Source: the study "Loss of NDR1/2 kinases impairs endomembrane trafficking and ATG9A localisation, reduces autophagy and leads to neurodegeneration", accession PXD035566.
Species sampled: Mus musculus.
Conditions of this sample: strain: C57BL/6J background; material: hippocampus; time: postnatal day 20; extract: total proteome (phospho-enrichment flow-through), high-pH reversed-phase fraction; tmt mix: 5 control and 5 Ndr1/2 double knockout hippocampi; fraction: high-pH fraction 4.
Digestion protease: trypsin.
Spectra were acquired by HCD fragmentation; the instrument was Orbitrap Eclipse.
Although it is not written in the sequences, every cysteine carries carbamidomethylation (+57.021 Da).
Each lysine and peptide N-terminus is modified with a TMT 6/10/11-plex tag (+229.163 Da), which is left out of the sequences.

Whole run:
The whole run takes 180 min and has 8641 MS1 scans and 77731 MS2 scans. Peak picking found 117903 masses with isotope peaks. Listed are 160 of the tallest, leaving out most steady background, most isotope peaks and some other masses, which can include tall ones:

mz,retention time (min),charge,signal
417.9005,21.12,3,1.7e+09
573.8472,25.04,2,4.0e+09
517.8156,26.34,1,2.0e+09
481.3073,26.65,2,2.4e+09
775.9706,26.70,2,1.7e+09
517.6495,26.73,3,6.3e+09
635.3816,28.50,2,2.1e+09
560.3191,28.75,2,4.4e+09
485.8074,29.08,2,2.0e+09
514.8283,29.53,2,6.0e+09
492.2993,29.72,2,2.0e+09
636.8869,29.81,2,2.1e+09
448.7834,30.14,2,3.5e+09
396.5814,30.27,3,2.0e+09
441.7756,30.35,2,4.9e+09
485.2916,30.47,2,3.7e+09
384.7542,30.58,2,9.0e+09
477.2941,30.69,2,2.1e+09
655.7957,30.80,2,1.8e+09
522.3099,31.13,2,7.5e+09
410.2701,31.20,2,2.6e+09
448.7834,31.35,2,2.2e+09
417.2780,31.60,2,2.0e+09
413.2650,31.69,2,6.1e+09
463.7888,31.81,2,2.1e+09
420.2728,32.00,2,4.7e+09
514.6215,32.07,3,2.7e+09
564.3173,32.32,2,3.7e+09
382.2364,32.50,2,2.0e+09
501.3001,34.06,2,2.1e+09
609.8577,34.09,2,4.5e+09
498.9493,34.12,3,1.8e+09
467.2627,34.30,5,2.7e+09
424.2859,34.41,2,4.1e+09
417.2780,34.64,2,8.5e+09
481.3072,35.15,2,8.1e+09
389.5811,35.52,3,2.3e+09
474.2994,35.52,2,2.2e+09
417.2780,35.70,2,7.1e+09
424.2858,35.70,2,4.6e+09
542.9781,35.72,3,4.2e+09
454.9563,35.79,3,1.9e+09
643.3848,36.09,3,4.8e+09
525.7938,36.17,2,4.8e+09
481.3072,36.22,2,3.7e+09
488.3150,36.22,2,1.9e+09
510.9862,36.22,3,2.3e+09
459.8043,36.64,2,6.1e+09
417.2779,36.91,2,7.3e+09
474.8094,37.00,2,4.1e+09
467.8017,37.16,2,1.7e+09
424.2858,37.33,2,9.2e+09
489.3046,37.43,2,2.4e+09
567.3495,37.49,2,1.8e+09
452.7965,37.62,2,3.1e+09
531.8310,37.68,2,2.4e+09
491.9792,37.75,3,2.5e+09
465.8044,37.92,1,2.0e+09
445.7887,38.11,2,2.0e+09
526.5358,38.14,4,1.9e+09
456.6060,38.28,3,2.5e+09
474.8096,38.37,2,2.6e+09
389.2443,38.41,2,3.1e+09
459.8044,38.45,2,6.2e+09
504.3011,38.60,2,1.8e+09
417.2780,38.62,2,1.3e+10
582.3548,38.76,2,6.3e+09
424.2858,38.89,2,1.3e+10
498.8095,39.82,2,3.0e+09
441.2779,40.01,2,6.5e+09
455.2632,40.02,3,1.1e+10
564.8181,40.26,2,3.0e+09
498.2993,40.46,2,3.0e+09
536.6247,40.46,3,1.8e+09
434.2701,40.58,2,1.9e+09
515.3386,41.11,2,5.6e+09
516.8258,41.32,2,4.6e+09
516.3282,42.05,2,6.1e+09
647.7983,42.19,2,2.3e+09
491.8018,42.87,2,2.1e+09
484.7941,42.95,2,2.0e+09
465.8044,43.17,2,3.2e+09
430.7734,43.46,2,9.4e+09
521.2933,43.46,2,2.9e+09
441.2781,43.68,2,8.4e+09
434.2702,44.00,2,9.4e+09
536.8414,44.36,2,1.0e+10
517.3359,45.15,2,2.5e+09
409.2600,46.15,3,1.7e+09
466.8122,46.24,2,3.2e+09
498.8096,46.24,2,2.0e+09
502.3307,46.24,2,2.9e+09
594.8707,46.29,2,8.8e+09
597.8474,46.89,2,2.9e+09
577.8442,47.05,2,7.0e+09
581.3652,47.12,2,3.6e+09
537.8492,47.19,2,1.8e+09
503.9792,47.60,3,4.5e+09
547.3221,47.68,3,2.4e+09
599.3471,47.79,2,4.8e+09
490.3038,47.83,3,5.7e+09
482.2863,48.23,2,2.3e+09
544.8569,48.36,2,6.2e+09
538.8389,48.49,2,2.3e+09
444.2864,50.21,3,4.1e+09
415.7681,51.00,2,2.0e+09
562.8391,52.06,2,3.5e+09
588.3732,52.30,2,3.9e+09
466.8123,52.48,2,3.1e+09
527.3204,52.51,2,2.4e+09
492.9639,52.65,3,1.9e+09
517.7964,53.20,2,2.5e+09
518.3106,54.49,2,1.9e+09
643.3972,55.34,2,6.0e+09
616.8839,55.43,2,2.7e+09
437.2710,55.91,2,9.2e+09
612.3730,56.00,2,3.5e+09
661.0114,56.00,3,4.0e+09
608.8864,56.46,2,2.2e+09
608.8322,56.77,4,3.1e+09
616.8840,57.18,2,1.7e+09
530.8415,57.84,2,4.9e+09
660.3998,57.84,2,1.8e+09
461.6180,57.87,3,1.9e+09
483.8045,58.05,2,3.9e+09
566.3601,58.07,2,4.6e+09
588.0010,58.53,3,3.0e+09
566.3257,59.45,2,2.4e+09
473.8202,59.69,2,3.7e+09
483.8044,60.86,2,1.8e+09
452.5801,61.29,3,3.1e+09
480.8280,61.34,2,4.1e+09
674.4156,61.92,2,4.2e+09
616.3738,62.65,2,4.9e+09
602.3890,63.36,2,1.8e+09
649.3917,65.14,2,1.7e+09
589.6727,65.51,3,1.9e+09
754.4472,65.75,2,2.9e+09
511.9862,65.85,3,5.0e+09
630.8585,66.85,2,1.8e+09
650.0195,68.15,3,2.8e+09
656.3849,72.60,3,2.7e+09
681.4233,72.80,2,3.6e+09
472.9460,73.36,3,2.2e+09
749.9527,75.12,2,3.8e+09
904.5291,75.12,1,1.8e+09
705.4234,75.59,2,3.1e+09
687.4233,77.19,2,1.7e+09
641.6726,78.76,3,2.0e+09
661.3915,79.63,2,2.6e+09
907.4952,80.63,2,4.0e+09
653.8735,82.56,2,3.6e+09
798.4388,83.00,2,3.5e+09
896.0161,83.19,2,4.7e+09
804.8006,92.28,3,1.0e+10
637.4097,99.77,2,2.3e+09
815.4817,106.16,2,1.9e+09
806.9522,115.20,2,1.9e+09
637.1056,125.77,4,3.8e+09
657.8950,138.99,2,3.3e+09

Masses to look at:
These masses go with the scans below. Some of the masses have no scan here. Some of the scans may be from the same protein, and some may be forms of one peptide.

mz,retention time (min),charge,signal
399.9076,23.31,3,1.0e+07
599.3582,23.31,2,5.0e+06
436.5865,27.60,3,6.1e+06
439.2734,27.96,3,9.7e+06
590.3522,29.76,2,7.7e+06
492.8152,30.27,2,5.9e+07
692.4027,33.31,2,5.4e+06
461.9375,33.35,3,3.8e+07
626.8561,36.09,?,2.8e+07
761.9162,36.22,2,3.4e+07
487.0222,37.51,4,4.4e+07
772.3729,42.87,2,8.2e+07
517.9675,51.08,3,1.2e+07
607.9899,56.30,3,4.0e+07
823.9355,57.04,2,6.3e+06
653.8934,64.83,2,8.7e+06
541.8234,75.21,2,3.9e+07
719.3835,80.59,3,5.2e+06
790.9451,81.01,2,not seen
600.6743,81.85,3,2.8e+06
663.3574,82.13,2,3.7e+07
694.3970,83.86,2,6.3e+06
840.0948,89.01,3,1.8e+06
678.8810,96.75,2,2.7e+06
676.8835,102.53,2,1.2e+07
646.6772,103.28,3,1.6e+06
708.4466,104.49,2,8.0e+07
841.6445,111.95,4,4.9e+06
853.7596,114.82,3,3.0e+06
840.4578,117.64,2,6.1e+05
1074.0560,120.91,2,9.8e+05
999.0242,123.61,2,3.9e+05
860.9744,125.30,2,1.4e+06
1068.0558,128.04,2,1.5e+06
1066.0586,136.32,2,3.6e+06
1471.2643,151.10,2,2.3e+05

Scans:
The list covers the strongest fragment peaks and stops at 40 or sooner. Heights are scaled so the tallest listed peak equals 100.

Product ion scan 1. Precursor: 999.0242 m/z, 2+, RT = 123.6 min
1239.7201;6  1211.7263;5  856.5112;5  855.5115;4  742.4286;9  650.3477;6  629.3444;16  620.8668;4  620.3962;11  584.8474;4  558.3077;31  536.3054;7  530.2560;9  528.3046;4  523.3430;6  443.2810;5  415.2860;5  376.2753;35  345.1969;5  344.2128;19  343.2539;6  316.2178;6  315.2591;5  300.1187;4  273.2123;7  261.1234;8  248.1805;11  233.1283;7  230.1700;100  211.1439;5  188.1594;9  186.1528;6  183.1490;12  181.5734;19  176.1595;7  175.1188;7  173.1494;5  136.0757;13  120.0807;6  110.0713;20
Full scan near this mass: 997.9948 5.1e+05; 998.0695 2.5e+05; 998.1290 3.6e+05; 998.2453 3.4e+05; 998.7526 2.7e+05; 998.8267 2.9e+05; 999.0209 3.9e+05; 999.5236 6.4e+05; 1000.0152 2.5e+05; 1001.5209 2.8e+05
Best match: NVDAILEEYANCK
How sure: 99%
Protein: Mortality factor 4-like protein 2 (Morf4l2, Q9R0Q4)
Peak identities:
* 376.2753 = y1
* 536.3054 = y2
* 650.3477 = y3
* 344.2128 = b1
* 443.2810 = b2
* 558.3077 = b3
* 629.3444 = b4
* 742.4286 = b5
* 855.5115 = b6
* 316.2178 = a1
* 415.2860 = a2
* 136.0757 = imm(Y)
* 230.1700 = whole tag

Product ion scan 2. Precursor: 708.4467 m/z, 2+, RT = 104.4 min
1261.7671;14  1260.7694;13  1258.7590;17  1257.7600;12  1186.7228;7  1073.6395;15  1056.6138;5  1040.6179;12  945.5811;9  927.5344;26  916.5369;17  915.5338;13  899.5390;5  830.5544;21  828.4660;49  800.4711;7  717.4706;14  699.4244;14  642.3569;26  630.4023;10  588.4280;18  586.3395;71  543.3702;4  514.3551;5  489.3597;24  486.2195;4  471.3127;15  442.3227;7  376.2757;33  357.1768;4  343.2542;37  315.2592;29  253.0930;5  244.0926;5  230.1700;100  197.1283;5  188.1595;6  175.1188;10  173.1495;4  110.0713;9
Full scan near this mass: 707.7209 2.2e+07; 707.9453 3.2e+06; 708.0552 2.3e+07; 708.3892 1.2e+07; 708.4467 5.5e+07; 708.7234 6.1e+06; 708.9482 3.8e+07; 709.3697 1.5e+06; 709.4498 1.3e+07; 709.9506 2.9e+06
Best match: IQDIEVLK
How sure: 99%
Protein: Leucine-rich glioma-inactivated protein 1 (Lgi1, Q9JIA1)
Peak identities:
* 376.2757 = y1
* 489.3597 = y2
* 588.4280 = y3
* 717.4706 = y4
* 830.5544 = y5
* 945.5811 = y6
* 1073.6395 = y7
* 343.2542 = b1
* 471.3127 = b2
* 586.3395 = b3
* 699.4244 = b4
* 828.4660 = b5
* 927.5344 = b6
* 1040.6179 = b7
* 1056.6138 = y7-NH3
* 315.2592 = a1
* 800.4711 = a5
* 899.5390 = a6
* 244.0926 = internal-QD
* 357.1768 = internal-QDI
* 486.2195 = internal-QDIE
* 230.1700 = whole tag
Likely also present: LVTSIGDVVNHDPVVGDR, 3+, precursor 707.72. Ions: y1 175.1188, b2 442.3227, b3 543.3702, b4 630.4023, y6 642.3569, b7 915.5338

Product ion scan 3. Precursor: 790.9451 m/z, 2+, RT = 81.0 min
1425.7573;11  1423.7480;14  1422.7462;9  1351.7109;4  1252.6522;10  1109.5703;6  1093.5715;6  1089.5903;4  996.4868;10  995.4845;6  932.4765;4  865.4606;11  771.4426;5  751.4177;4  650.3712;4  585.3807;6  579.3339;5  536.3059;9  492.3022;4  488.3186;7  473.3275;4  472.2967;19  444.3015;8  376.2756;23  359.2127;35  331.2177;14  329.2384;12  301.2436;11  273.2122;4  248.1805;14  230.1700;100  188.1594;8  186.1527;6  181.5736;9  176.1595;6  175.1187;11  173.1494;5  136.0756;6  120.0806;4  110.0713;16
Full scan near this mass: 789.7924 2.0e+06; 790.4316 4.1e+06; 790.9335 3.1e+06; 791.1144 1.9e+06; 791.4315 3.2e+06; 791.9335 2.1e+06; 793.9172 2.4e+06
Best match: VYSATNVELVTR
How sure: 99%
Protein: Ankyrin repeat domain-containing protein 13D (Ankrd13d, Q6PD24)
Peak identities:
* 175.1187 = y1
* 488.3186 = y4
* 1089.5903 = y10
* 1252.6522 = y11
* 329.2384 = b1
* 492.3022 = b2
* 579.3339 = b3
* 650.3712 = b4
* 751.4177 = b5
* 865.4606 = b6
* 1093.5715 = b8
* 301.2436 = a1
* 136.0756 = imm(Y)
* 230.1700 = whole tag

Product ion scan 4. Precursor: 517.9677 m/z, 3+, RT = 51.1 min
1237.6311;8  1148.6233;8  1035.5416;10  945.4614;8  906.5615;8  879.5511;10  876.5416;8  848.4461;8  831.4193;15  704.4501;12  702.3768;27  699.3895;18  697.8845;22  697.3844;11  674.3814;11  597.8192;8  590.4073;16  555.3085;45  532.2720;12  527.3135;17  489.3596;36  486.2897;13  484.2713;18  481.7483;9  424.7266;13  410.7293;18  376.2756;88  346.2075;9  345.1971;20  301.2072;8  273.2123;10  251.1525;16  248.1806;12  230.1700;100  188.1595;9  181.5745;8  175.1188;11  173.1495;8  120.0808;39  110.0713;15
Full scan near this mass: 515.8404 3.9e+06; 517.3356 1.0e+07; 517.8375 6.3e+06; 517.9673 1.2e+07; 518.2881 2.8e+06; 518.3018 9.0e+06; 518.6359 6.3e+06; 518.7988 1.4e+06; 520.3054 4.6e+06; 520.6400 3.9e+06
Best match: DRAFENTLK
How sure: 99%
Protein: Diacylglycerol kinase delta (Dgkd, E9PUQ8)
Peak identities:
* 376.2756 = y1
* 489.3596 = y2
* 590.4073 = y3
* 704.4501 = y4
* 345.1971 = b1
* 251.1525 = b2^2+
* 848.4461 = b5
* 424.7266 = b5^2+
* 481.7483 = b6^2+
* 532.2720 = b7^2+
* 484.2713 = b2-NH3
* 555.3085 = b3-NH3
* 702.3768 = b4-NH3
* 831.4193 = b5-NH3
* 945.4614 = b6-NH3
* 120.0808 = imm(F)
* 230.1700 = whole tag

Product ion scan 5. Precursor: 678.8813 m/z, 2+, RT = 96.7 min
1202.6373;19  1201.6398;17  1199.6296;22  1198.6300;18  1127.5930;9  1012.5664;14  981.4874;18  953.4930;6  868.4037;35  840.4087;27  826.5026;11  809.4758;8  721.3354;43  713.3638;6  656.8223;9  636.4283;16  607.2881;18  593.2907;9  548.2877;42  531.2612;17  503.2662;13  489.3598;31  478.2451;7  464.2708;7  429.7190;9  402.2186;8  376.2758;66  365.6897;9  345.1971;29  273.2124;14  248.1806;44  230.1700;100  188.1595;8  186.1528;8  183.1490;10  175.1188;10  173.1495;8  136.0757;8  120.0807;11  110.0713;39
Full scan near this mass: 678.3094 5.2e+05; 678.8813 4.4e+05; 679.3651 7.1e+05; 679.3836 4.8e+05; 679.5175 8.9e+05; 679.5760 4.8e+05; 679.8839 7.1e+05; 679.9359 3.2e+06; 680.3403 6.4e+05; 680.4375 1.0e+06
Best match: DGEW(kyn)FIK
How sure: 90%
Protein: Disks large-associated protein 3 (Dlgap3, Q6PFD5)
Peak identities:
* 376.2758 = y1
* 489.3598 = y2
* 636.4283 = y3
* 826.5026 = y4
* 1012.5664 = y6
* 345.1971 = b1
* 402.2186 = b2
* 531.2612 = b3
* 721.3354 = b4
* 868.4037 = b5
* 981.4874 = b6
* 809.4758 = y4-NH3
* 503.2662 = a3
* 840.4087 = a5
* 953.4930 = a6
* 120.0807 = imm(F)
* 230.1700 = whole tag

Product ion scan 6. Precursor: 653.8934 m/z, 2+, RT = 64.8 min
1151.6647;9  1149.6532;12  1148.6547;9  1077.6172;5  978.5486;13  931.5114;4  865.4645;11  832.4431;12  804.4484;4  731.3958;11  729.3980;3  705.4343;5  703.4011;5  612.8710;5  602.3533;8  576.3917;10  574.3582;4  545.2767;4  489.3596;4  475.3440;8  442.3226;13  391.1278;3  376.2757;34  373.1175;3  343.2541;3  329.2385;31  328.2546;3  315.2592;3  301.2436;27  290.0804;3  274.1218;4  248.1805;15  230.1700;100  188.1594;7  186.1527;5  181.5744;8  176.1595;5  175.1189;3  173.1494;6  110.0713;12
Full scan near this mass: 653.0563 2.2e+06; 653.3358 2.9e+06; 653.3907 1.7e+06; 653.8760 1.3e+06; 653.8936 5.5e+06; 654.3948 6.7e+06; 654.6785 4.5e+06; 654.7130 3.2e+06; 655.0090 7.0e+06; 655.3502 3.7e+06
Best match: VLCETVK
How sure: 99%
Protein: Diacylglycerol kinase delta (Dgkd, E9PUQ8)
Peak identities:
* 376.2757 = y1
* 475.3440 = y2
* 576.3917 = y3
* 705.4343 = y4
* 865.4645 = y5
* 978.5486 = y6
* 329.2385 = b1
* 442.3226 = b2
* 602.3533 = b3
* 731.3958 = b4
* 832.4431 = b5
* 931.5114 = b6
* 301.2436 = a1
* 574.3582 = a3
* 703.4011 = a4
* 804.4484 = a5
* 274.1218 = internal-LC
* 290.0804 = internal-CE
* 373.1175 = internal-CET-H2O
* 391.1278 = internal-CET
* 230.1700 = whole tag

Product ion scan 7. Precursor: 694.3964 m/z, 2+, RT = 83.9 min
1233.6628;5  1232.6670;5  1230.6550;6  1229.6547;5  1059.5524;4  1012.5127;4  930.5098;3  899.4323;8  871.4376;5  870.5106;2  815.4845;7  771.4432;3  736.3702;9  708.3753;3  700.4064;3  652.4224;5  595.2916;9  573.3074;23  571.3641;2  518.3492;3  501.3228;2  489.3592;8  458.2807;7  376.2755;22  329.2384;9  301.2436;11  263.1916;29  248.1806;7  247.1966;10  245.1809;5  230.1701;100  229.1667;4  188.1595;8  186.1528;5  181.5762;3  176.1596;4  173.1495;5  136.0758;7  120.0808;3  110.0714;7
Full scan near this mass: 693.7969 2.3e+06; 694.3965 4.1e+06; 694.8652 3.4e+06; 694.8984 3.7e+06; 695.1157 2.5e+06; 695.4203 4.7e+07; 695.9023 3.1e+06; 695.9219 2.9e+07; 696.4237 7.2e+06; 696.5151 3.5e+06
Best match: VEDYYLK
How sure: 99%
Protein: Raftlin-2 (Rftn2, Q8CHX7)
Peak identities:
* 376.2755 = y1
* 489.3592 = y2
* 652.4224 = y3
* 815.4845 = y4
* 930.5098 = y5
* 1059.5524 = y6
* 329.2384 = b1
* 458.2807 = b2
* 573.3074 = b3
* 736.3702 = b4
* 899.4323 = b5
* 1012.5127 = b6
* 301.2436 = a1
* 708.3753 = a4
* 871.4376 = a5
* 136.0758 = imm(Y)
* 230.1701 = whole tag

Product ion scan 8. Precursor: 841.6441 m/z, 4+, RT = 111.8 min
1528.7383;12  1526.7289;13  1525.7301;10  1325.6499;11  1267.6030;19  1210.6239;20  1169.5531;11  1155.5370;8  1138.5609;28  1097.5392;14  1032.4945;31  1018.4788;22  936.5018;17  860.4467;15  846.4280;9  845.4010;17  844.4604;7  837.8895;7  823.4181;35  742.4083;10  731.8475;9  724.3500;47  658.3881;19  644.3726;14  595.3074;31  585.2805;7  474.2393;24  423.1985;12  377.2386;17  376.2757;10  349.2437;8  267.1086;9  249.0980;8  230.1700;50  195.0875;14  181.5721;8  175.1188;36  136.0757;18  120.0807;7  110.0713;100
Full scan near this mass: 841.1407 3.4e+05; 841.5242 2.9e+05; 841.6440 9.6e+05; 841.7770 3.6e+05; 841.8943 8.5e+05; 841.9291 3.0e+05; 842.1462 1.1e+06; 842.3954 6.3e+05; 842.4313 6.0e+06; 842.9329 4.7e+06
Best match: no confident match

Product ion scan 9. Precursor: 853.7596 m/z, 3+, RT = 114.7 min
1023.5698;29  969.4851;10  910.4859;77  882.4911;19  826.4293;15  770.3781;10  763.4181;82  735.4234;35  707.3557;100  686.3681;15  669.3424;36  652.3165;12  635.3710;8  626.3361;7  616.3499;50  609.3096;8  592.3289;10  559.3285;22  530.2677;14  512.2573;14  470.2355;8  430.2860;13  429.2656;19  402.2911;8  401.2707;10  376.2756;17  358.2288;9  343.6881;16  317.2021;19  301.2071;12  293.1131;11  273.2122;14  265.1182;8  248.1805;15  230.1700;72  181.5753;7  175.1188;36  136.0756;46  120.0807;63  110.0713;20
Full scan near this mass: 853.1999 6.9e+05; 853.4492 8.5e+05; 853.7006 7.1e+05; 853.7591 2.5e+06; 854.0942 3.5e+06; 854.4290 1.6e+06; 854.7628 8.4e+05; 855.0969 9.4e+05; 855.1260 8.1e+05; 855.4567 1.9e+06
Best match: SLEGFFIYEEEGSGVPGSNRR
How sure: 90%
Protein: Raftlin-2 (Rftn2, Q8CHX7)
Peak identities:
* 175.1188 = y1
* 686.3681 = y6
* 343.6881 = y6^2+
* 317.2021 = b1
* 430.2860 = b2
* 559.3285 = b3
* 616.3499 = b4
* 763.4181 = b5
* 910.4859 = b6
* 1023.5698 = b7
* 669.3424 = y6-NH3
* 969.4851 = y10-NH3
* 402.2911 = a2
* 735.4234 = a5
* 882.4911 = a6
* 265.1182 = internal-YE-CO
* 293.1131 = internal-YE
* 512.2573 = internal-PGSNR
* 120.0807 = imm(F)
* 136.0756 = imm(Y)
* 230.1700 = whole tag

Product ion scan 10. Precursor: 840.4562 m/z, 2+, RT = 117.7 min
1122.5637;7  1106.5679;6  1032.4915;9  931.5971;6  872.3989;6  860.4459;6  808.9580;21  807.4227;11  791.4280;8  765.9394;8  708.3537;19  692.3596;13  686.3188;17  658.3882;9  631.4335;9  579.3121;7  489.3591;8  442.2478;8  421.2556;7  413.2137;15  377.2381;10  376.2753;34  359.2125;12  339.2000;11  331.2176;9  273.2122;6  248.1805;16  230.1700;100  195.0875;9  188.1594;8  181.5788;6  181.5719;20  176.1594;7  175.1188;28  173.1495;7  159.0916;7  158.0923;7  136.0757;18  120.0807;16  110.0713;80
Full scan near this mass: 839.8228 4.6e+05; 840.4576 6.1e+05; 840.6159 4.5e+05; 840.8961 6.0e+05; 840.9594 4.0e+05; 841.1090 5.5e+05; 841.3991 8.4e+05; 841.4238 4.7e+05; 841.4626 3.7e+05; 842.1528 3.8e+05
Best match: EM(ox)EDWIAALK
How sure: 80%
Protein: Diacylglycerol kinase delta (Dgkd, E9PUQ8), if the peptide is right
Peak identities:
* 376.2753 = y1
* 489.3591 = y2
* 631.4335 = y4
* 359.2125 = b1
* 442.2478 = b2-CH4SO
* 686.3188 = b4-CH4SO
* 872.3989 = b5-CH4SO
* 331.2176 = a1
* 159.0916 = imm(W)
* 230.1700 = whole tag

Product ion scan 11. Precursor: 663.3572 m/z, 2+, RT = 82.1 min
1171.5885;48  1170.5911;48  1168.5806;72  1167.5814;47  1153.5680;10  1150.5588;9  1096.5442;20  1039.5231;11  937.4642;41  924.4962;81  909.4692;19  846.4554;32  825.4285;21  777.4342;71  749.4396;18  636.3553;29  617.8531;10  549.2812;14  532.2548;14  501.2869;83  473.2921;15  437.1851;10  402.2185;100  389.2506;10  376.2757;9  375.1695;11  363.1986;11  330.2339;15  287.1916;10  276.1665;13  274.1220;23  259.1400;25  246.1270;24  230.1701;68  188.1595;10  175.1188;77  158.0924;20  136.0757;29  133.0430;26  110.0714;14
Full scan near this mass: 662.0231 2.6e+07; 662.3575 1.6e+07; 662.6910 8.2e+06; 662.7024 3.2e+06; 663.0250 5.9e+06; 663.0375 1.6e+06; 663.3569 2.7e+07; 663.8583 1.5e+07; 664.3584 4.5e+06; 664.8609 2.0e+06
Best match: GDVYICLTR
How sure: 99%
Protein: Leucine-rich glioma-inactivated protein 1 (Lgi1, Q9JIA1)
Peak identities:
* 175.1188 = y1
* 276.1665 = y2
* 389.2506 = y3
* 549.2812 = y4
* 825.4285 = y6
* 924.4962 = y7
* 1039.5231 = y8
* 287.1916 = b1
* 402.2185 = b2
* 501.2869 = b3
* 777.4342 = b5
* 937.4642 = b6
* 158.0924 = y1-NH3
* 259.1400 = y2-NH3
* 532.2548 = y4-NH3
* 473.2921 = a3
* 749.4396 = a5
* 909.4692 = a6
* 246.1270 = internal-IC-CO
* 274.1220 = internal-IC
* 375.1695 = internal-CLT
* 437.1851 = internal-YIC
* 133.0430 = imm(C(cam))
* 136.0757 = imm(Y)
* 230.1701 = whole tag

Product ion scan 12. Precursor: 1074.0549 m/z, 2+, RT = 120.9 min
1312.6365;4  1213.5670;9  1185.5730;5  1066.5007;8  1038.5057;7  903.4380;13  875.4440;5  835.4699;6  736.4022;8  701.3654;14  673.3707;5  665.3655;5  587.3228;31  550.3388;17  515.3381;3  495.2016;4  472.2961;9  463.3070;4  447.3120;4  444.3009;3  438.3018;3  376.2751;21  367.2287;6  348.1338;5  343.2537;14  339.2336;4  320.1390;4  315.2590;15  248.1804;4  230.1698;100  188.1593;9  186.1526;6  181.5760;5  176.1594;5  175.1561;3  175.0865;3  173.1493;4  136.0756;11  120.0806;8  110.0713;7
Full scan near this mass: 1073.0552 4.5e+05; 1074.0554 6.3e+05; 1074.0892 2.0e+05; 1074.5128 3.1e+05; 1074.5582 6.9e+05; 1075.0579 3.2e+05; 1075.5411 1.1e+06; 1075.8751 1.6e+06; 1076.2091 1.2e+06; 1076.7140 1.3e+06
Best match: IEDNW(ox)YFVVADSSK
How sure: 90%
Protein: Leucine-rich glioma-inactivated protein 1 (Lgi1, Q9JIA1)
Peak identities:
* 376.2751 = y1
* 463.3070 = y2
* 550.3388 = y3
* 665.3655 = y4
* 736.4022 = y5
* 835.4699 = y6
* 343.2537 = b1
* 472.2961 = b2
* 587.3228 = b3
* 701.3654 = b4
* 903.4380 = b5
* 1066.5007 = b6
* 1213.5670 = b7
* 1312.6365 = b8
* 315.2590 = a1
* 444.3009 = a2
* 673.3707 = a4
* 875.4440 = a5
* 1038.5057 = a6
* 1185.5730 = a7
* 120.0806 = imm(F)
* 136.0756 = imm(Y)
* 230.1698 = whole tag

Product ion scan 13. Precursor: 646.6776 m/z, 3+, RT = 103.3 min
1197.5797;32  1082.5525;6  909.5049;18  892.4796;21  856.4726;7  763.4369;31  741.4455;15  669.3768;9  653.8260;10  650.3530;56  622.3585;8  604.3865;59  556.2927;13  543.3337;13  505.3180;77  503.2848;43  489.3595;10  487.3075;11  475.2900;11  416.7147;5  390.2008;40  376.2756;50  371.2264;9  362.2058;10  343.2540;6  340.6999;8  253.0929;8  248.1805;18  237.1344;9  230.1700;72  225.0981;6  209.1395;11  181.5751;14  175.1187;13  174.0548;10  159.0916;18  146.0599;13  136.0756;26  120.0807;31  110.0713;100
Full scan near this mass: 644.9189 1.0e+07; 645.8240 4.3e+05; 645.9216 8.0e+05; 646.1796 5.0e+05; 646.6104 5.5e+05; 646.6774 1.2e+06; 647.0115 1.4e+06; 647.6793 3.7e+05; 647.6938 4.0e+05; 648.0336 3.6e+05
Best match: CIFLEW(kyn)DHVEK
How sure: 90%
Protein: Leucine-rich glioma-inactivated protein 1 (Lgi1, Q9JIA1)
Peak identities:
* 376.2756 = y1
* 505.3180 = y2
* 604.3865 = y3
* 741.4455 = y4
* 371.2264 = y4^2+
* 856.4726 = y5
* 390.2008 = b1
* 503.2848 = b2
* 650.3530 = b3
* 763.4369 = b4
* 892.4796 = b5
* 1082.5525 = b6
* 1197.5797 = b7
* 487.3075 = y2-H2O
* 362.2058 = a1
* 475.2900 = a2
* 622.3585 = a3
* 209.1395 = internal-HV-CO
* 225.0981 = internal-DH-CO
* 237.1344 = internal-HV
* 253.0929 = internal-DH
* 110.0713 = imm(H)
* 120.0807 = imm(F)
* 159.0916 = imm(W)
* 230.1700 = whole tag

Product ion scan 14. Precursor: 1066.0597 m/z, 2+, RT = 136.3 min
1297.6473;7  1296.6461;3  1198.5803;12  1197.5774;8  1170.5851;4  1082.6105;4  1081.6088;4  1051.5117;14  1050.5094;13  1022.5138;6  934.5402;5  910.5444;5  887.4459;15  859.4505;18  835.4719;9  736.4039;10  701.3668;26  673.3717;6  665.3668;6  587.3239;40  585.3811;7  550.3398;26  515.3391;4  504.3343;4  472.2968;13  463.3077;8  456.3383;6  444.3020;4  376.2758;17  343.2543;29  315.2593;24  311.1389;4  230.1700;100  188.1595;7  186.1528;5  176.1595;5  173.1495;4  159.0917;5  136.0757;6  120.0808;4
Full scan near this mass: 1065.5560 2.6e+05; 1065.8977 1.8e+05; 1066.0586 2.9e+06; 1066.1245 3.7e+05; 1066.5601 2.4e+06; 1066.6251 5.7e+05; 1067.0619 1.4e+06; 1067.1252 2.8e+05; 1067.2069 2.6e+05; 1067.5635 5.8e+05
Compared with scan 12, the neutral mass is about 15.99 Da lighter. Shared peaks include scan 12's b3, b4, y1, y2, y3, y4, y5 and y6. Moved by the same mass: that scan's b5 to 887.4459, b6 to 1050.5094, b7 to 1197.5774, b8 to 1296.6461.
Best match: IEDNWYFVVADSSK
How sure: 99%
Protein: Leucine-rich glioma-inactivated protein 1 (Lgi1, Q9JIA1)
Peak identities:
* 376.2758 = y1
* 463.3077 = y2
* 550.3398 = y3
* 665.3668 = y4
* 736.4039 = y5
* 835.4719 = y6
* 934.5402 = y7
* 1081.6088 = y8
* 343.2543 = b1
* 472.2968 = b2
* 587.3239 = b3
* 701.3668 = b4
* 887.4459 = b5
* 1050.5094 = b6
* 1197.5774 = b7
* 1296.6461 = b8
* 315.2593 = a1
* 444.3020 = a2
* 673.3717 = a4
* 859.4505 = a5
* 1022.5138 = a6
* 311.1389 = internal-YF
* 120.0808 = imm(F)
* 136.0757 = imm(Y)
* 159.0917 = imm(W)
* 230.1700 = whole tag
* 1051.5117 = b6 13C
* 1082.6105 = y8 13C
* 1198.5803 = b7 13C

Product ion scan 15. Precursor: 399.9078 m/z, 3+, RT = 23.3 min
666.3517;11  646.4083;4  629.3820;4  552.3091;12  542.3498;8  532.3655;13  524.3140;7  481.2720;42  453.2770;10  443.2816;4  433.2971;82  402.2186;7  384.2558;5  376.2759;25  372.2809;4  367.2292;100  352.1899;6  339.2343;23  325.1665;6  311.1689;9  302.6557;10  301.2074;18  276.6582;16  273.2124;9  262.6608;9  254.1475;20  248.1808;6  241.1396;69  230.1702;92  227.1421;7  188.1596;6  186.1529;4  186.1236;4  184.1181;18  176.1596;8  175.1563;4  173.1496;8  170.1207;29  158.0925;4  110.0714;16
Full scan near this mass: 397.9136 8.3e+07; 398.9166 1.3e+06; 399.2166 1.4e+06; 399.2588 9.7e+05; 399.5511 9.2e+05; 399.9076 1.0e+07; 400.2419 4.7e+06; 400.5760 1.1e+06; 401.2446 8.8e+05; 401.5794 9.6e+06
Best match: HNANVGK
How sure: 99%
Protein: Ankyrin repeat domain-containing protein 13D (Ankrd13d, Q6PD24)
Peak identities:
* 376.2759 = y1
* 433.2971 = y2
* 532.3655 = y3
* 646.4083 = y4
* 367.2292 = b1
* 184.1181 = b1^2+
* 481.2720 = b2
* 241.1396 = b2^2+
* 552.3091 = b3
* 276.6582 = b3^2+
* 666.3517 = b4
* 629.3820 = y4-NH3
* 325.1665 = b4-NH3^2+
* 339.2343 = a1
* 453.2770 = a2
* 524.3140 = a3
* 110.0714 = imm(H)
* 230.1702 = whole tag

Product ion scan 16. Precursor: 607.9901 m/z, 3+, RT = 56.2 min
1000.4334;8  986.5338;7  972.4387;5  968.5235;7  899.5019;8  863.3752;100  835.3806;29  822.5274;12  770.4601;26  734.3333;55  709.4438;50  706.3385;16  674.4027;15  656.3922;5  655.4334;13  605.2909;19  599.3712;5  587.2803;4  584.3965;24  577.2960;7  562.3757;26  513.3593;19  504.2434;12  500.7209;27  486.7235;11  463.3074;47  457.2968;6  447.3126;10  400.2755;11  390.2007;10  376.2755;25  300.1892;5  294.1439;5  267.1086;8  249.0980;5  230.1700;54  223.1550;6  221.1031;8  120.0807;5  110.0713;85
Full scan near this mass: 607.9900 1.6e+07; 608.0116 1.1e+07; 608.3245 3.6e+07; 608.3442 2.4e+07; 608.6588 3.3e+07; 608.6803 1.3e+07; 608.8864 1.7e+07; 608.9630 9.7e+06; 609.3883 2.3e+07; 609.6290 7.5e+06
Best match: CNTEEHIFVSK
How sure: 99%
Protein: Lysosome-associated membrane glycoprotein 1 (Lamp1, P11438)
Peak identities:
* 376.2755 = y1
* 463.3074 = y2
* 562.3757 = y3
* 709.4438 = y4
* 822.5274 = y5
* 390.2007 = b1
* 504.2434 = b2
* 605.2909 = b3
* 734.3333 = b4
* 863.3752 = b5
* 1000.4334 = b6
* 500.7209 = b6^2+
* 223.1550 = y2-H2O^2+
* 587.2803 = b3-H2O
* 577.2960 = a3
* 706.3385 = a4
* 835.3806 = a5
* 972.4387 = a6
* 249.0980 = internal-EH-H2O
* 267.1086 = internal-EH
* 110.0713 = imm(H)
* 120.0807 = imm(F)
* 230.1700 = whole tag

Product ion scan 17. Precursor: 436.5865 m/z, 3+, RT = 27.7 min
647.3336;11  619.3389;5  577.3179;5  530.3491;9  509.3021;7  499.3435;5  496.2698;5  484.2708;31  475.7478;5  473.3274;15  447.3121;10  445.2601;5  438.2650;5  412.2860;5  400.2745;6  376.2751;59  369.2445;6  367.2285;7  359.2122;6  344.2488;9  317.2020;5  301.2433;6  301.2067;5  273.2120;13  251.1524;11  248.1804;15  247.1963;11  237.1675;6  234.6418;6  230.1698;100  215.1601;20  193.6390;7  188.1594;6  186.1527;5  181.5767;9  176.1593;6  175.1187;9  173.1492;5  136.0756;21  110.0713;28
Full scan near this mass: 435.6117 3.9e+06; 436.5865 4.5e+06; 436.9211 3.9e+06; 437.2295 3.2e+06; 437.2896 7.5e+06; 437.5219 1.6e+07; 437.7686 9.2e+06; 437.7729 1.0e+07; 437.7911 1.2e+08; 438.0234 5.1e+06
Best match: RDYNGPK
How sure: 99%
Protein: Disks large-associated protein 3 (Dlgap3, Q6PFD5)
Peak identities:
* 376.2751 = y1
* 473.3274 = y2
* 237.1675 = y2^2+
* 530.3491 = y3
* 193.6390 = b1^2+
* 251.1524 = b2^2+
* 484.2708 = b2-NH3
* 647.3336 = b3-NH3
* 136.0756 = imm(Y)
* 230.1698 = whole tag

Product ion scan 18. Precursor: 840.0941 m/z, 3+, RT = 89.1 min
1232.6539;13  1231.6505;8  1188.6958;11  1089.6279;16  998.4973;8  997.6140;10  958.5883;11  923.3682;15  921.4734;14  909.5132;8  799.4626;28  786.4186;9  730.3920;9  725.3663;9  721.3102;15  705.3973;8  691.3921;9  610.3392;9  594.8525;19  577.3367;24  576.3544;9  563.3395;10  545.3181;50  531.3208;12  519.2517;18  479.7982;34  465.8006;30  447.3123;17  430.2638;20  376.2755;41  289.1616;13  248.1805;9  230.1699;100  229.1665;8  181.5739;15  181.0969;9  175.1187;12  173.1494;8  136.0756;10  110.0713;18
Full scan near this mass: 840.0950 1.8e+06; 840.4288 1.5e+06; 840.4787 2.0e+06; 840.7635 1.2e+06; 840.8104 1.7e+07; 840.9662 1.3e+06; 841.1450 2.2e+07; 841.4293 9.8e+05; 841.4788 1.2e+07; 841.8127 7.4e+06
Best match: WRPSIGVQVETISDSDTENR
How sure: 90%
Protein: Disks large-associated protein 3 (Dlgap3, Q6PFD5)
Peak identities:
* 175.1187 = y1
* 289.1616 = y2
* 519.2517 = y4
* 721.3102 = y6
* 923.3682 = y8
* 577.3367 = b8^2+
* 691.3921 = b10^2+
* 909.5132 = b6-NH3
* 230.1699 = whole tag
Likely also present: KGESVMVVPTLSEEEAK, 3+, precursor 840.81. Ions: y1 376.2755, y2 447.3123, y3 576.3544, y4 705.3973, y6 921.4734, y9 1232.6539

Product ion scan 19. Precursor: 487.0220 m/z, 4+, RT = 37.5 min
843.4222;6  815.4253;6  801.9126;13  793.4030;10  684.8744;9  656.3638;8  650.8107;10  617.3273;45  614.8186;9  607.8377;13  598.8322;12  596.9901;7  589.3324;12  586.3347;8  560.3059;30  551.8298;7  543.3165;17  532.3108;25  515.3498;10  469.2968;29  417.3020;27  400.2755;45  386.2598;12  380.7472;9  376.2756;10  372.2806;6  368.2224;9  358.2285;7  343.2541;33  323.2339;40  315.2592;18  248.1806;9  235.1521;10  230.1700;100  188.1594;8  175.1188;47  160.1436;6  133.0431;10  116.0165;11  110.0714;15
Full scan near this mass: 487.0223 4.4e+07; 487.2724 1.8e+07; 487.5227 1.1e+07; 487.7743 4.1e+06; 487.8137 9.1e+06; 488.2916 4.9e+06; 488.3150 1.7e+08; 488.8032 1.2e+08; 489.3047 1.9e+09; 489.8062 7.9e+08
Best match: none found

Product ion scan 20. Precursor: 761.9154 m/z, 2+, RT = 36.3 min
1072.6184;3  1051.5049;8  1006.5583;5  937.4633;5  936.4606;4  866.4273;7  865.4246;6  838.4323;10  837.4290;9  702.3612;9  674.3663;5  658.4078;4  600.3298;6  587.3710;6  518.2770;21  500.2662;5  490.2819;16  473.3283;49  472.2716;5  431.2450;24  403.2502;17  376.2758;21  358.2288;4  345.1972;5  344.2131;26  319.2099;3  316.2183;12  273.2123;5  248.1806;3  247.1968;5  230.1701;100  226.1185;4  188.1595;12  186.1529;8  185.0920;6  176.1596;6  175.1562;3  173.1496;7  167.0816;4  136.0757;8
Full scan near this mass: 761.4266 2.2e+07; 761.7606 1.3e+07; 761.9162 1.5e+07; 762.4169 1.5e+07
Best match: NSSPSYANPK
How sure: 99%
Protein: Raftlin-2 (Rftn2, Q8CHX7)
Peak identities:
* 376.2758 = y1
* 473.3283 = y2
* 587.3710 = y3
* 658.4078 = y4
* 344.2131 = b1
* 431.2450 = b2
* 518.2770 = b3
* 702.3612 = b5
* 865.4246 = b6
* 936.4606 = b7
* 500.2662 = b3-H2O
* 316.2183 = a1
* 403.2502 = a2
* 490.2819 = a3
* 674.3663 = a5
* 837.4290 = a6
* 167.0816 = internal-SP-H2O
* 185.0920 = internal-SP
* 136.0757 = imm(Y)
* 230.1701 = whole tag

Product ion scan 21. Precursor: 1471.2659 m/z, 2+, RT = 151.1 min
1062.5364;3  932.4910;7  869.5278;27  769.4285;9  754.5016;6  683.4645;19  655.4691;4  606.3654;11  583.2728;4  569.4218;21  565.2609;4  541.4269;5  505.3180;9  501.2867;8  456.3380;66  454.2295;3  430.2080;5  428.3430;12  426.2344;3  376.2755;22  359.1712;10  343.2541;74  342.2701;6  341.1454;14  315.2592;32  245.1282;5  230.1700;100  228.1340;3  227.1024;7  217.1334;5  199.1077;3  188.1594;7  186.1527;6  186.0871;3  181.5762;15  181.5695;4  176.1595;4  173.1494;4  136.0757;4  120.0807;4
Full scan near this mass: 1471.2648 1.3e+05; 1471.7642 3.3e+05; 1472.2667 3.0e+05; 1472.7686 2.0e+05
Best match: LLINADPFNAEPENLEYYTEK
How sure: 99%
Protein: Diacylglycerol kinase delta (Dgkd, E9PUQ8)
Peak identities:
* 376.2755 = y1
* 505.3180 = y2
* 606.3654 = y3
* 769.4285 = y4
* 932.4910 = y5
* 343.2541 = b1
* 456.3380 = b2
* 569.4218 = b3
* 683.4645 = b4
* 754.5016 = b5
* 869.5278 = b6
* 315.2592 = a1
* 428.3430 = a2
* 541.4269 = a3
* 655.4691 = a4
* 186.0871 = internal-NA
* 199.1077 = internal-EP-CO
* 217.1334 = internal-PF-CO
* 227.1024 = internal-EP
* 228.1340 = internal-IN
* 245.1282 = internal-PF
* 341.1454 = internal-PEN
* 359.1712 = internal-PFN
* 430.2080 = internal-PFNA
* 454.2295 = internal-PENL
* 583.2728 = internal-PENLE
* 120.0807 = imm(F)
* 136.0757 = imm(Y)
* 230.1700 = whole tag

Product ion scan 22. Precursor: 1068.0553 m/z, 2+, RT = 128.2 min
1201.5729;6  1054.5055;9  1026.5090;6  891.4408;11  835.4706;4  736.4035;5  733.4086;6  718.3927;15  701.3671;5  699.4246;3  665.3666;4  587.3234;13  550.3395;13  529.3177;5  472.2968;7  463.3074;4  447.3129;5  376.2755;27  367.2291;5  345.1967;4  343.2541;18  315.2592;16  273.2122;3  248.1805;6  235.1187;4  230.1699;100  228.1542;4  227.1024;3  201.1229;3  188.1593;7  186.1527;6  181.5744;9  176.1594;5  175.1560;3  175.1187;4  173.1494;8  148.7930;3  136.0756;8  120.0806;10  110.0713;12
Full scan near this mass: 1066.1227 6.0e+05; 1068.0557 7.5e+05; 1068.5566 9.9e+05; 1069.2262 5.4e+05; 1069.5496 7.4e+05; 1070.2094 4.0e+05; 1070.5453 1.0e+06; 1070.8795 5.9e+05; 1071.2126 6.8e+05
Against scan 14, this peptide measures about 3.99 Da heavier. Shared peaks include scan 14's b3, b4, y1, y2, y3, y4, y5 and y6. Shifted by that mass: scan 14's b5 to 891.4408, b6 to 1054.5055, b7 to 1201.5729.
Best match: IEDNW(kyn)YFVVADSSK
How sure: 90%
Protein: Leucine-rich glioma-inactivated protein 1 (Lgi1, Q9JIA1)
Peak identities:
* 376.2755 = y1
* 463.3074 = y2
* 550.3395 = y3
* 665.3666 = y4
* 736.4035 = y5
* 835.4706 = y6
* 343.2541 = b1
* 472.2968 = b2
* 587.3234 = b3
* 701.3671 = b4
* 891.4408 = b5
* 1054.5055 = b6
* 1201.5729 = b7
* 718.3927 = y5-H2O
* 315.2592 = a1
* 1026.5090 = a6
* 120.0806 = imm(F)
* 136.0756 = imm(Y)
* 230.1699 = whole tag

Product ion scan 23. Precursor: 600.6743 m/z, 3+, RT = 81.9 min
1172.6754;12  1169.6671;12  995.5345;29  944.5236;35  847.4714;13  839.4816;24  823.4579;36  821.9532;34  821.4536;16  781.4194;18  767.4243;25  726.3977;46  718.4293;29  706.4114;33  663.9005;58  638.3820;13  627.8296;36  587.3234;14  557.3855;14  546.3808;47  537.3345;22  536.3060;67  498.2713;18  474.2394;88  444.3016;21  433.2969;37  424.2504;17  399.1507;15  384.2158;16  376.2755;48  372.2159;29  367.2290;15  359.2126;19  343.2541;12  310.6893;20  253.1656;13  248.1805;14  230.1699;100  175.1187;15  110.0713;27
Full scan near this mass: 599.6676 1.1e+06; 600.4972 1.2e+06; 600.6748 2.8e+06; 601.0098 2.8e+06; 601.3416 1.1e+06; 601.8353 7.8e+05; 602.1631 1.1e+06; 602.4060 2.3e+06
Best match: HGLTELDVGICK
How sure: 99%
Protein: Pseudouridylate synthase 7 homolog (Pus7, Q91VU7)
Peak identities:
* 376.2755 = y1
* 536.3060 = y2
* 706.4114 = y4
* 367.2290 = b1
* 424.2504 = b2
* 537.3345 = b3
* 638.3820 = b4
* 767.4243 = b5
* 384.2158 = b5^2+
* 995.5345 = b7
* 498.2713 = b7^2+
* 310.6893 = b4-H2O^2+
* 110.0713 = imm(H)
* 230.1699 = whole tag
Likely also present: EDLRLPEGDLGK, 3+, precursor 600.68. Ions: y2 433.2969, b2 474.2394, y3 546.3808, b3 587.3234, y5 718.4293, y6 847.4714, y7 944.5236

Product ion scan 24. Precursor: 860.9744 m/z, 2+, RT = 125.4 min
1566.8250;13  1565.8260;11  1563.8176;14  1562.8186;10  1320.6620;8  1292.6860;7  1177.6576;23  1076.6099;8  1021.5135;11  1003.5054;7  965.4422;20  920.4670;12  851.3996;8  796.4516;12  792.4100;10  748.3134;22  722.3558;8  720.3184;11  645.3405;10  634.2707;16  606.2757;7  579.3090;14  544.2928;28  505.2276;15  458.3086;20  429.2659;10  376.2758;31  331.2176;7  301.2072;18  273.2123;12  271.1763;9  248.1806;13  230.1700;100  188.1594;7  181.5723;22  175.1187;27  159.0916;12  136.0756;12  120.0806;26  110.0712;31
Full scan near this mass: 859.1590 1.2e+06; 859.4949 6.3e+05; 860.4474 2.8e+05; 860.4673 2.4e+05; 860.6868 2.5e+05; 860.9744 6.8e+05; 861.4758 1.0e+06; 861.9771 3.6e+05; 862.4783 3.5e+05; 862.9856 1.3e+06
Best match: AQDTFQTIEGIIR
How sure: 99%
Protein: Serine/threonine-protein kinase SMG1 (Smg1, Q8BKX6)
Peak identities:
* 175.1187 = y1
* 458.3086 = y4
* 1076.6099 = y9
* 1177.6576 = y10
* 1292.6860 = y11
* 301.2072 = b1
* 429.2659 = b2
* 544.2928 = b3
* 645.3405 = b4
* 792.4100 = b5
* 920.4670 = b6
* 1021.5135 = b7
* 1320.6620 = b10
* 271.1763 = y2-NH3
* 1003.5054 = b7-H2O
* 273.2123 = a1
* 120.0806 = imm(F)
* 230.1700 = whole tag

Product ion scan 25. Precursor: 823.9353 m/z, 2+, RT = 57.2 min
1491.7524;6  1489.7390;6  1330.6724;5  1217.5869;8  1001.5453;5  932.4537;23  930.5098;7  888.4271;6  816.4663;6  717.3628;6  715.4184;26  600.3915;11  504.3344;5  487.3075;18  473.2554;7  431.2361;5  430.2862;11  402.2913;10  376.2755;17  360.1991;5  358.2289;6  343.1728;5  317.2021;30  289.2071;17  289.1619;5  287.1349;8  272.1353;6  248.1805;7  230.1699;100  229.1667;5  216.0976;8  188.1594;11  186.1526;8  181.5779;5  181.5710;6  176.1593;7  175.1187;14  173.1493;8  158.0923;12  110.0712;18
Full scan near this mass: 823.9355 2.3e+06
Best match: SLGLDTNASQAAGGR
How sure: 99%
Protein: Raftlin-2 (Rftn2, Q8CHX7)
Peak identities:
* 175.1187 = y1
* 289.1619 = y3
* 360.1991 = y4
* 431.2361 = y5
* 717.3628 = y8
* 932.4537 = y10
* 1217.5869 = y13
* 1330.6724 = y14
* 317.2021 = b1
* 430.2862 = b2
* 487.3075 = b3
* 600.3915 = b4
* 715.4184 = b5
* 816.4663 = b6
* 930.5098 = b7
* 1001.5453 = b8
* 158.0923 = y1-NH3
* 272.1353 = y3-NH3
* 343.1728 = y4-NH3
* 289.2071 = a1
* 402.2913 = a2
* 216.0976 = internal-TN
* 287.1349 = internal-TNA
* 230.1699 = whole tag

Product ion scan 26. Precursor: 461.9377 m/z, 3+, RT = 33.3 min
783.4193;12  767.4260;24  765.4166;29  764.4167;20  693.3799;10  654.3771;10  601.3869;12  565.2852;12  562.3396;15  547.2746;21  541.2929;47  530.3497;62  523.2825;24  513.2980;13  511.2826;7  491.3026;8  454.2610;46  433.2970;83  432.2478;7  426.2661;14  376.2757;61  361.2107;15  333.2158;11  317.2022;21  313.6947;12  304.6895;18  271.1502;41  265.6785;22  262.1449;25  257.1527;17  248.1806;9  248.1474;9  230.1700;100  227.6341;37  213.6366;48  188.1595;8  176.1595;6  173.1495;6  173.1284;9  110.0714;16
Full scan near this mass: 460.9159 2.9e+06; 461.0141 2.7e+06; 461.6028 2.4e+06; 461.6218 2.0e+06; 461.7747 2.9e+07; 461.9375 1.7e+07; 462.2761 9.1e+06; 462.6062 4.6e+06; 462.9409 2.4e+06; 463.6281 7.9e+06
Best match: SHSLEAPGK
How sure: 99%
Protein: Disks large-associated protein 3 (Dlgap3, Q6PFD5)
Peak identities:
* 376.2757 = y1
* 433.2970 = y2
* 530.3497 = y3
* 265.6785 = y3^2+
* 601.3869 = y4
* 317.2022 = b1
* 454.2610 = b2
* 227.6341 = b2^2+
* 541.2929 = b3
* 271.1502 = b3^2+
* 654.3771 = b4
* 783.4193 = b5
* 523.2825 = b3-H2O
* 262.1449 = b3-H2O^2+
* 765.4166 = b5-H2O
* 426.2661 = a2
* 513.2980 = a3
* 110.0714 = imm(H)
* 230.1700 = whole tag

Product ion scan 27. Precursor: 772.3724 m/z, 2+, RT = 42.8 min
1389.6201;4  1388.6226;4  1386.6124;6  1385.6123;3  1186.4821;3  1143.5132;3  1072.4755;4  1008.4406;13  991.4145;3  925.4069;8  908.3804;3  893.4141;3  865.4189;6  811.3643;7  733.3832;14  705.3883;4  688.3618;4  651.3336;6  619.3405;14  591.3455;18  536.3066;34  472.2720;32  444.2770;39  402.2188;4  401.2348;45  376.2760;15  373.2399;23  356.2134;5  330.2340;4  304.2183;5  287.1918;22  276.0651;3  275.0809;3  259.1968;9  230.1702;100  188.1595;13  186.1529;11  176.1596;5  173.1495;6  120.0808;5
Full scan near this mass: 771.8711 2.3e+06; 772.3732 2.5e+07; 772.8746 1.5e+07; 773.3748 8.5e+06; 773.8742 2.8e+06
Best match: GNAFNCDCK
How sure: 99%
Protein: Leucine-rich glioma-inactivated protein 1 (Lgi1, Q9JIA1)
Peak identities:
* 376.2760 = y1
* 536.3066 = y2
* 651.3336 = y3
* 811.3643 = y4
* 925.4069 = y5
* 1072.4755 = y6
* 1143.5132 = y7
* 287.1918 = b1
* 401.2348 = b2
* 472.2720 = b3
* 619.3405 = b4
* 733.3832 = b5
* 893.4141 = b6
* 1008.4406 = b7
* 908.3804 = y5-NH3
* 991.4145 = b7-NH3
* 259.1968 = a1
* 373.2399 = a2
* 444.2770 = a3
* 591.3455 = a4
* 705.3883 = a5
* 865.4189 = a6
* 275.0809 = internal-NC
* 276.0651 = internal-CD
* 120.0808 = imm(F)
* 230.1702 = whole tag

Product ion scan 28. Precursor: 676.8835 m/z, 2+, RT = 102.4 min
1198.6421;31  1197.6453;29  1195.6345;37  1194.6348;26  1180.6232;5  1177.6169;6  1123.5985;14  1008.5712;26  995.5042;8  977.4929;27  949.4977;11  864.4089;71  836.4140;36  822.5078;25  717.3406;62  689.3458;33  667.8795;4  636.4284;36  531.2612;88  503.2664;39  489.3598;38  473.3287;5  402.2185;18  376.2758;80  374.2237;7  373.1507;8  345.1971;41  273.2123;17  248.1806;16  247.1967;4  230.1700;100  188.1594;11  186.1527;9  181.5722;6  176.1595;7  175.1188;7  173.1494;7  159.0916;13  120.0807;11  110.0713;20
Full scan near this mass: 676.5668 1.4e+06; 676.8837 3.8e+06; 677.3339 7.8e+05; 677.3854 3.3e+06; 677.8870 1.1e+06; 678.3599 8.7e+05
Relative to scan 5, the neutral mass is about 4.00 Da lighter. Recurring here: scan 5's b1, b2, b3, y1, y2 and y3. Moved by the same mass: that scan's b4 to 717.3406, b5 to 864.4089, b6 to 977.4929, y4 to 822.5078, y6 to 1008.5712.
Best match: DGEWFIK
How sure: 99%
Protein: Disks large-associated protein 3 (Dlgap3, Q6PFD5)
Peak identities:
* 376.2758 = y1
* 489.3598 = y2
* 636.4284 = y3
* 822.5078 = y4
* 1008.5712 = y6
* 345.1971 = b1
* 402.2185 = b2
* 531.2612 = b3
* 717.3406 = b4
* 864.4089 = b5
* 977.4929 = b6
* 374.2237 = a2
* 503.2664 = a3
* 689.3458 = a4
* 836.4140 = a5
* 949.4977 = a6
* 667.8795 = parent-H2O^2+
* 373.1507 = internal-GEW
* 120.0807 = imm(F)
* 159.0916 = imm(W)
* 230.1700 = whole tag

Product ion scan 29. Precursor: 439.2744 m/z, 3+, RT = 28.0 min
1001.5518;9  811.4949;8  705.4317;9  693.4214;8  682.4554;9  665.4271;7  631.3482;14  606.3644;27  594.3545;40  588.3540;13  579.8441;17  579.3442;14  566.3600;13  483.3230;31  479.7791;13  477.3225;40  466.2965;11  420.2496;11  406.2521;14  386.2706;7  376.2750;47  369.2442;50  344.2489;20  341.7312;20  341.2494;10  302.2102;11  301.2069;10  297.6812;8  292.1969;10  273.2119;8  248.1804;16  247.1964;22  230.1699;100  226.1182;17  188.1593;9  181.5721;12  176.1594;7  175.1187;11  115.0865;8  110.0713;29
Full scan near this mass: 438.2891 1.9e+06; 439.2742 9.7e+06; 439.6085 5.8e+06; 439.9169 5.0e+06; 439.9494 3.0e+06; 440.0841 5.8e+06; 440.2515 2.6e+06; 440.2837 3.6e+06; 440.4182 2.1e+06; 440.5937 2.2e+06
Best match: RPQVETK
How sure: 99%
Protein: Raftlin-2 (Rftn2, Q8CHX7) (or a close relative)
Peak identities:
* 376.2750 = y1
* 477.3225 = y2
* 606.3644 = y3
* 705.4317 = y4
* 386.2706 = b1
* 483.3230 = b2
* 420.2496 = b5^2+
* 588.3540 = y3-H2O
* 466.2965 = b2-NH3
* 594.3545 = b3-NH3
* 297.6812 = b3-NH3^2+
* 693.4214 = b4-NH3
* 230.1699 = whole tag

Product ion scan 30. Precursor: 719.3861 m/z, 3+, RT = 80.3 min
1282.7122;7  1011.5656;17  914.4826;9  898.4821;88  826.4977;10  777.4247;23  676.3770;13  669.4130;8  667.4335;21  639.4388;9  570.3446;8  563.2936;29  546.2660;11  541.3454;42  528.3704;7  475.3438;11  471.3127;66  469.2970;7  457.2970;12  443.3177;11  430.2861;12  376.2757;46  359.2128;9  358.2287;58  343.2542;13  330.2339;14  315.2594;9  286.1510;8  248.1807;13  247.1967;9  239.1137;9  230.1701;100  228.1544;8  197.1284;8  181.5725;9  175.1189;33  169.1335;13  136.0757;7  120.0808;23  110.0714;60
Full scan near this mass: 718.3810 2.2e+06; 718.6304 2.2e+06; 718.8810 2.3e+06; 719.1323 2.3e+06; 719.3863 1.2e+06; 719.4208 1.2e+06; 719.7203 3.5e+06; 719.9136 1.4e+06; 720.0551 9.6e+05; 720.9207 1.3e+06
Best match: QLPVQQDGFHTLPYQR
How sure: 99%
Protein: Disks large-associated protein 3 (Dlgap3, Q6PFD5)
Peak identities:
* 175.1189 = y1
* 563.2936 = y4
* 676.3770 = y5
* 777.4247 = y6
* 914.4826 = y7
* 358.2287 = b1
* 471.3127 = b2
* 667.4335 = b4
* 286.1510 = y2-NH3
* 546.2660 = y4-NH3
* 330.2339 = a1
* 443.3177 = a2
* 639.4388 = a4
* 169.1335 = internal-PV-CO
* 197.1284 = internal-PV
* 239.1137 = internal-HT
* 110.0714 = imm(H)
* 120.0808 = imm(F)
* 136.0757 = imm(Y)
* 230.1701 = whole tag

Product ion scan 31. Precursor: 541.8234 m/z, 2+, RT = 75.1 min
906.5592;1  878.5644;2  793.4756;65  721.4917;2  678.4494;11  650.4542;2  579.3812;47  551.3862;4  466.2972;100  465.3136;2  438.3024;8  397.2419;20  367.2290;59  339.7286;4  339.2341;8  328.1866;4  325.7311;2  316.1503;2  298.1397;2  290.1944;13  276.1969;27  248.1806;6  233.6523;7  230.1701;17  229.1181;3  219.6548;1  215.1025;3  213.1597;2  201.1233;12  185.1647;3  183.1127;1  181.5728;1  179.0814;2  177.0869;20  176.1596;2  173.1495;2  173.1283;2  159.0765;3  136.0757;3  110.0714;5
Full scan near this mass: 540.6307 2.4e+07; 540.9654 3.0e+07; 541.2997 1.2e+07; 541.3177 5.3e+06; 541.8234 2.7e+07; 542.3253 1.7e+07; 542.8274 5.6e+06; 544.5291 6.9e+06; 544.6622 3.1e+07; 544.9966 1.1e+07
Best match: HVIVDLSA
How sure: 99%
Protein: Leucine-rich glioma-inactivated protein 1 (Lgi1, Q9JIA1)
Peak identities:
* 177.0869 = y2
* 367.2290 = b1
* 466.2972 = b2
* 579.3812 = b3
* 678.4494 = b4
* 339.7286 = b4^2+
* 793.4756 = b5
* 397.2419 = b5^2+
* 906.5592 = b6
* 159.0765 = y2-H2O
* 339.2341 = a1
* 438.3024 = a2
* 551.3862 = a3
* 650.4542 = a4
* 878.5644 = a6
* 173.1283 = internal-LS-CO
* 183.1127 = internal-LS-H2O
* 185.1647 = internal-VI-CO
* 201.1233 = internal-LS
* 213.1597 = internal-VI
* 215.1025 = internal-VD
* 229.1181 = internal-DL
* 298.1397 = internal-DLS-H2O
* 316.1503 = internal-DLS
* 328.1866 = internal-IVD
* 110.0714 = imm(H)
* 230.1701 = whole tag

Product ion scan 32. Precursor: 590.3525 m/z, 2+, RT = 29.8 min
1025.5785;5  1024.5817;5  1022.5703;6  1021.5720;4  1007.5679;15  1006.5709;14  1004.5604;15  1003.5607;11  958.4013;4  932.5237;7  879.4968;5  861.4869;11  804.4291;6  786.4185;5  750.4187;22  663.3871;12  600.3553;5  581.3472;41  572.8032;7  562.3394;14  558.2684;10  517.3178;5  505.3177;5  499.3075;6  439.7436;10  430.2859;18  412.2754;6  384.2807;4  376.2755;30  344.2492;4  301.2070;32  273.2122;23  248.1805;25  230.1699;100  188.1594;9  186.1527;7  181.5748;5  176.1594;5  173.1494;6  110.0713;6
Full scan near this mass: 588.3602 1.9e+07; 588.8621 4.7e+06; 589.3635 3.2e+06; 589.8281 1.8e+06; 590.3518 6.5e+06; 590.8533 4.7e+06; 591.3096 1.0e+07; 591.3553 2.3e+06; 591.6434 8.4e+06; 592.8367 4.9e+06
Best match: unknown

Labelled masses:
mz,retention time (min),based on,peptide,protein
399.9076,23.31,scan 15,HNANVGK,Ankrd13d
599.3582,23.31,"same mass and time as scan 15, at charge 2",HNANVGK,Ankrd13d
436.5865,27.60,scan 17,RDYNGPK,Dlgap3
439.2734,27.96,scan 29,RPQVETK,Rftn2 (or a close relative)
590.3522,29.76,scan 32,not assigned,-
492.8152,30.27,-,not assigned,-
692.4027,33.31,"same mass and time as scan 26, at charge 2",SHSLEAPGK,Dlgap3
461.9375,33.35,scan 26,SHSLEAPGK,Dlgap3
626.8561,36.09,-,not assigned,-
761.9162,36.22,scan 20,NSSPSYANPK,Rftn2
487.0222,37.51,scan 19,not assigned,-
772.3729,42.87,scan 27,GNAFNCDCK,Lgi1
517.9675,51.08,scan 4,DRAFENTLK,Dgkd
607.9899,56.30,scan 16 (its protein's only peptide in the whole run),CNTEEHIFVSK,Lamp1 (rests on one peptide)
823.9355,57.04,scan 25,SLGLDTNASQAAGGR,Rftn2
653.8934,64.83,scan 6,VLCETVK,Dgkd
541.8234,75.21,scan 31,HVIVDLSA,Lgi1
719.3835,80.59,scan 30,QLPVQQDGFHTLPYQR,Dlgap3
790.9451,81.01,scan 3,VYSATNVELVTR,Ankrd13d
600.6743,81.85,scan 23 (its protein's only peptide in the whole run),HGLTELDVGICK,Pus7 (rests on one peptide)
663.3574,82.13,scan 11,GDVYICLTR,Lgi1
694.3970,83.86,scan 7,VEDYYLK,Rftn2
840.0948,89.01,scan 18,WRPSIGVQVETISDSDTENR,Dlgap3
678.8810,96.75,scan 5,DGEW(kyn)FIK,Dlgap3
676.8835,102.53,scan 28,DGEWFIK,Dlgap3
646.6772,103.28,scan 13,CIFLEW(kyn)DHVEK,Lgi1
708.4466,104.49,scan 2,IQDIEVLK,Lgi1
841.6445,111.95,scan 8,not assigned,-
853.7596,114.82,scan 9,SLEGFFIYEEEGSGVPGSNRR,Rftn2
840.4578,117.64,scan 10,EM(ox)EDWIAALK (uncertain),"Dgkd, if the peptide is right"
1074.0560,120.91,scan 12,IEDNW(ox)YFVVADSSK,Lgi1
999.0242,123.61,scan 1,NVDAILEEYANCK,Morf4l2
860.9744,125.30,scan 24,AQDTFQTIEGIIR,Smg1
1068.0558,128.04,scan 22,IEDNW(kyn)YFVVADSSK,Lgi1
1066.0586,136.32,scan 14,IEDNWYFVVADSSK,Lgi1
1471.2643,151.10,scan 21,LLINADPFNAEPENLEYYTEK,Dgkd

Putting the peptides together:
- Scans 2, 11, 12, 13, 14, 22, 27 and 31: 6 peptides of Leucine-rich glioma-inactivated protein 1 (Lgi1, Q9JIA1). These scans cover residues 172-180, 260-270, 321-328, 340-353, 442-450 and 550-557 of its 557 residues.
- Scans 3 and 15: 2 peptides of Ankyrin repeat domain-containing protein 13D (Ankrd13d, Q6PD24). These scans cover residues 62-68 and 267-278 of its 605 residues.
- Scans 4, 6 and 21: 3 peptides of Diacylglycerol kinase delta (Dgkd, E9PUQ8). These scans cover residues 506-512, 743-763 and 944-952 of its 1220 residues. Scan 10 may belong here too.
- Scans 5, 17, 18, 26, 28 and 30: 5 peptides of Disks large-associated protein 3 (Dlgap3, Q6PFD5). These scans cover residues 129-144, 183-198, 629-648 and 792-798 of its 977 residues.
- Scans 7, 9, 20, 25 and 29: 5 peptides of Raftlin-2 (Rftn2, Q8CHX7). These scans cover residues 25-31, 66-72, 226-235, 315-335 and 429-443 of its 500 residues. 1 of the peptides could also come from a close relative.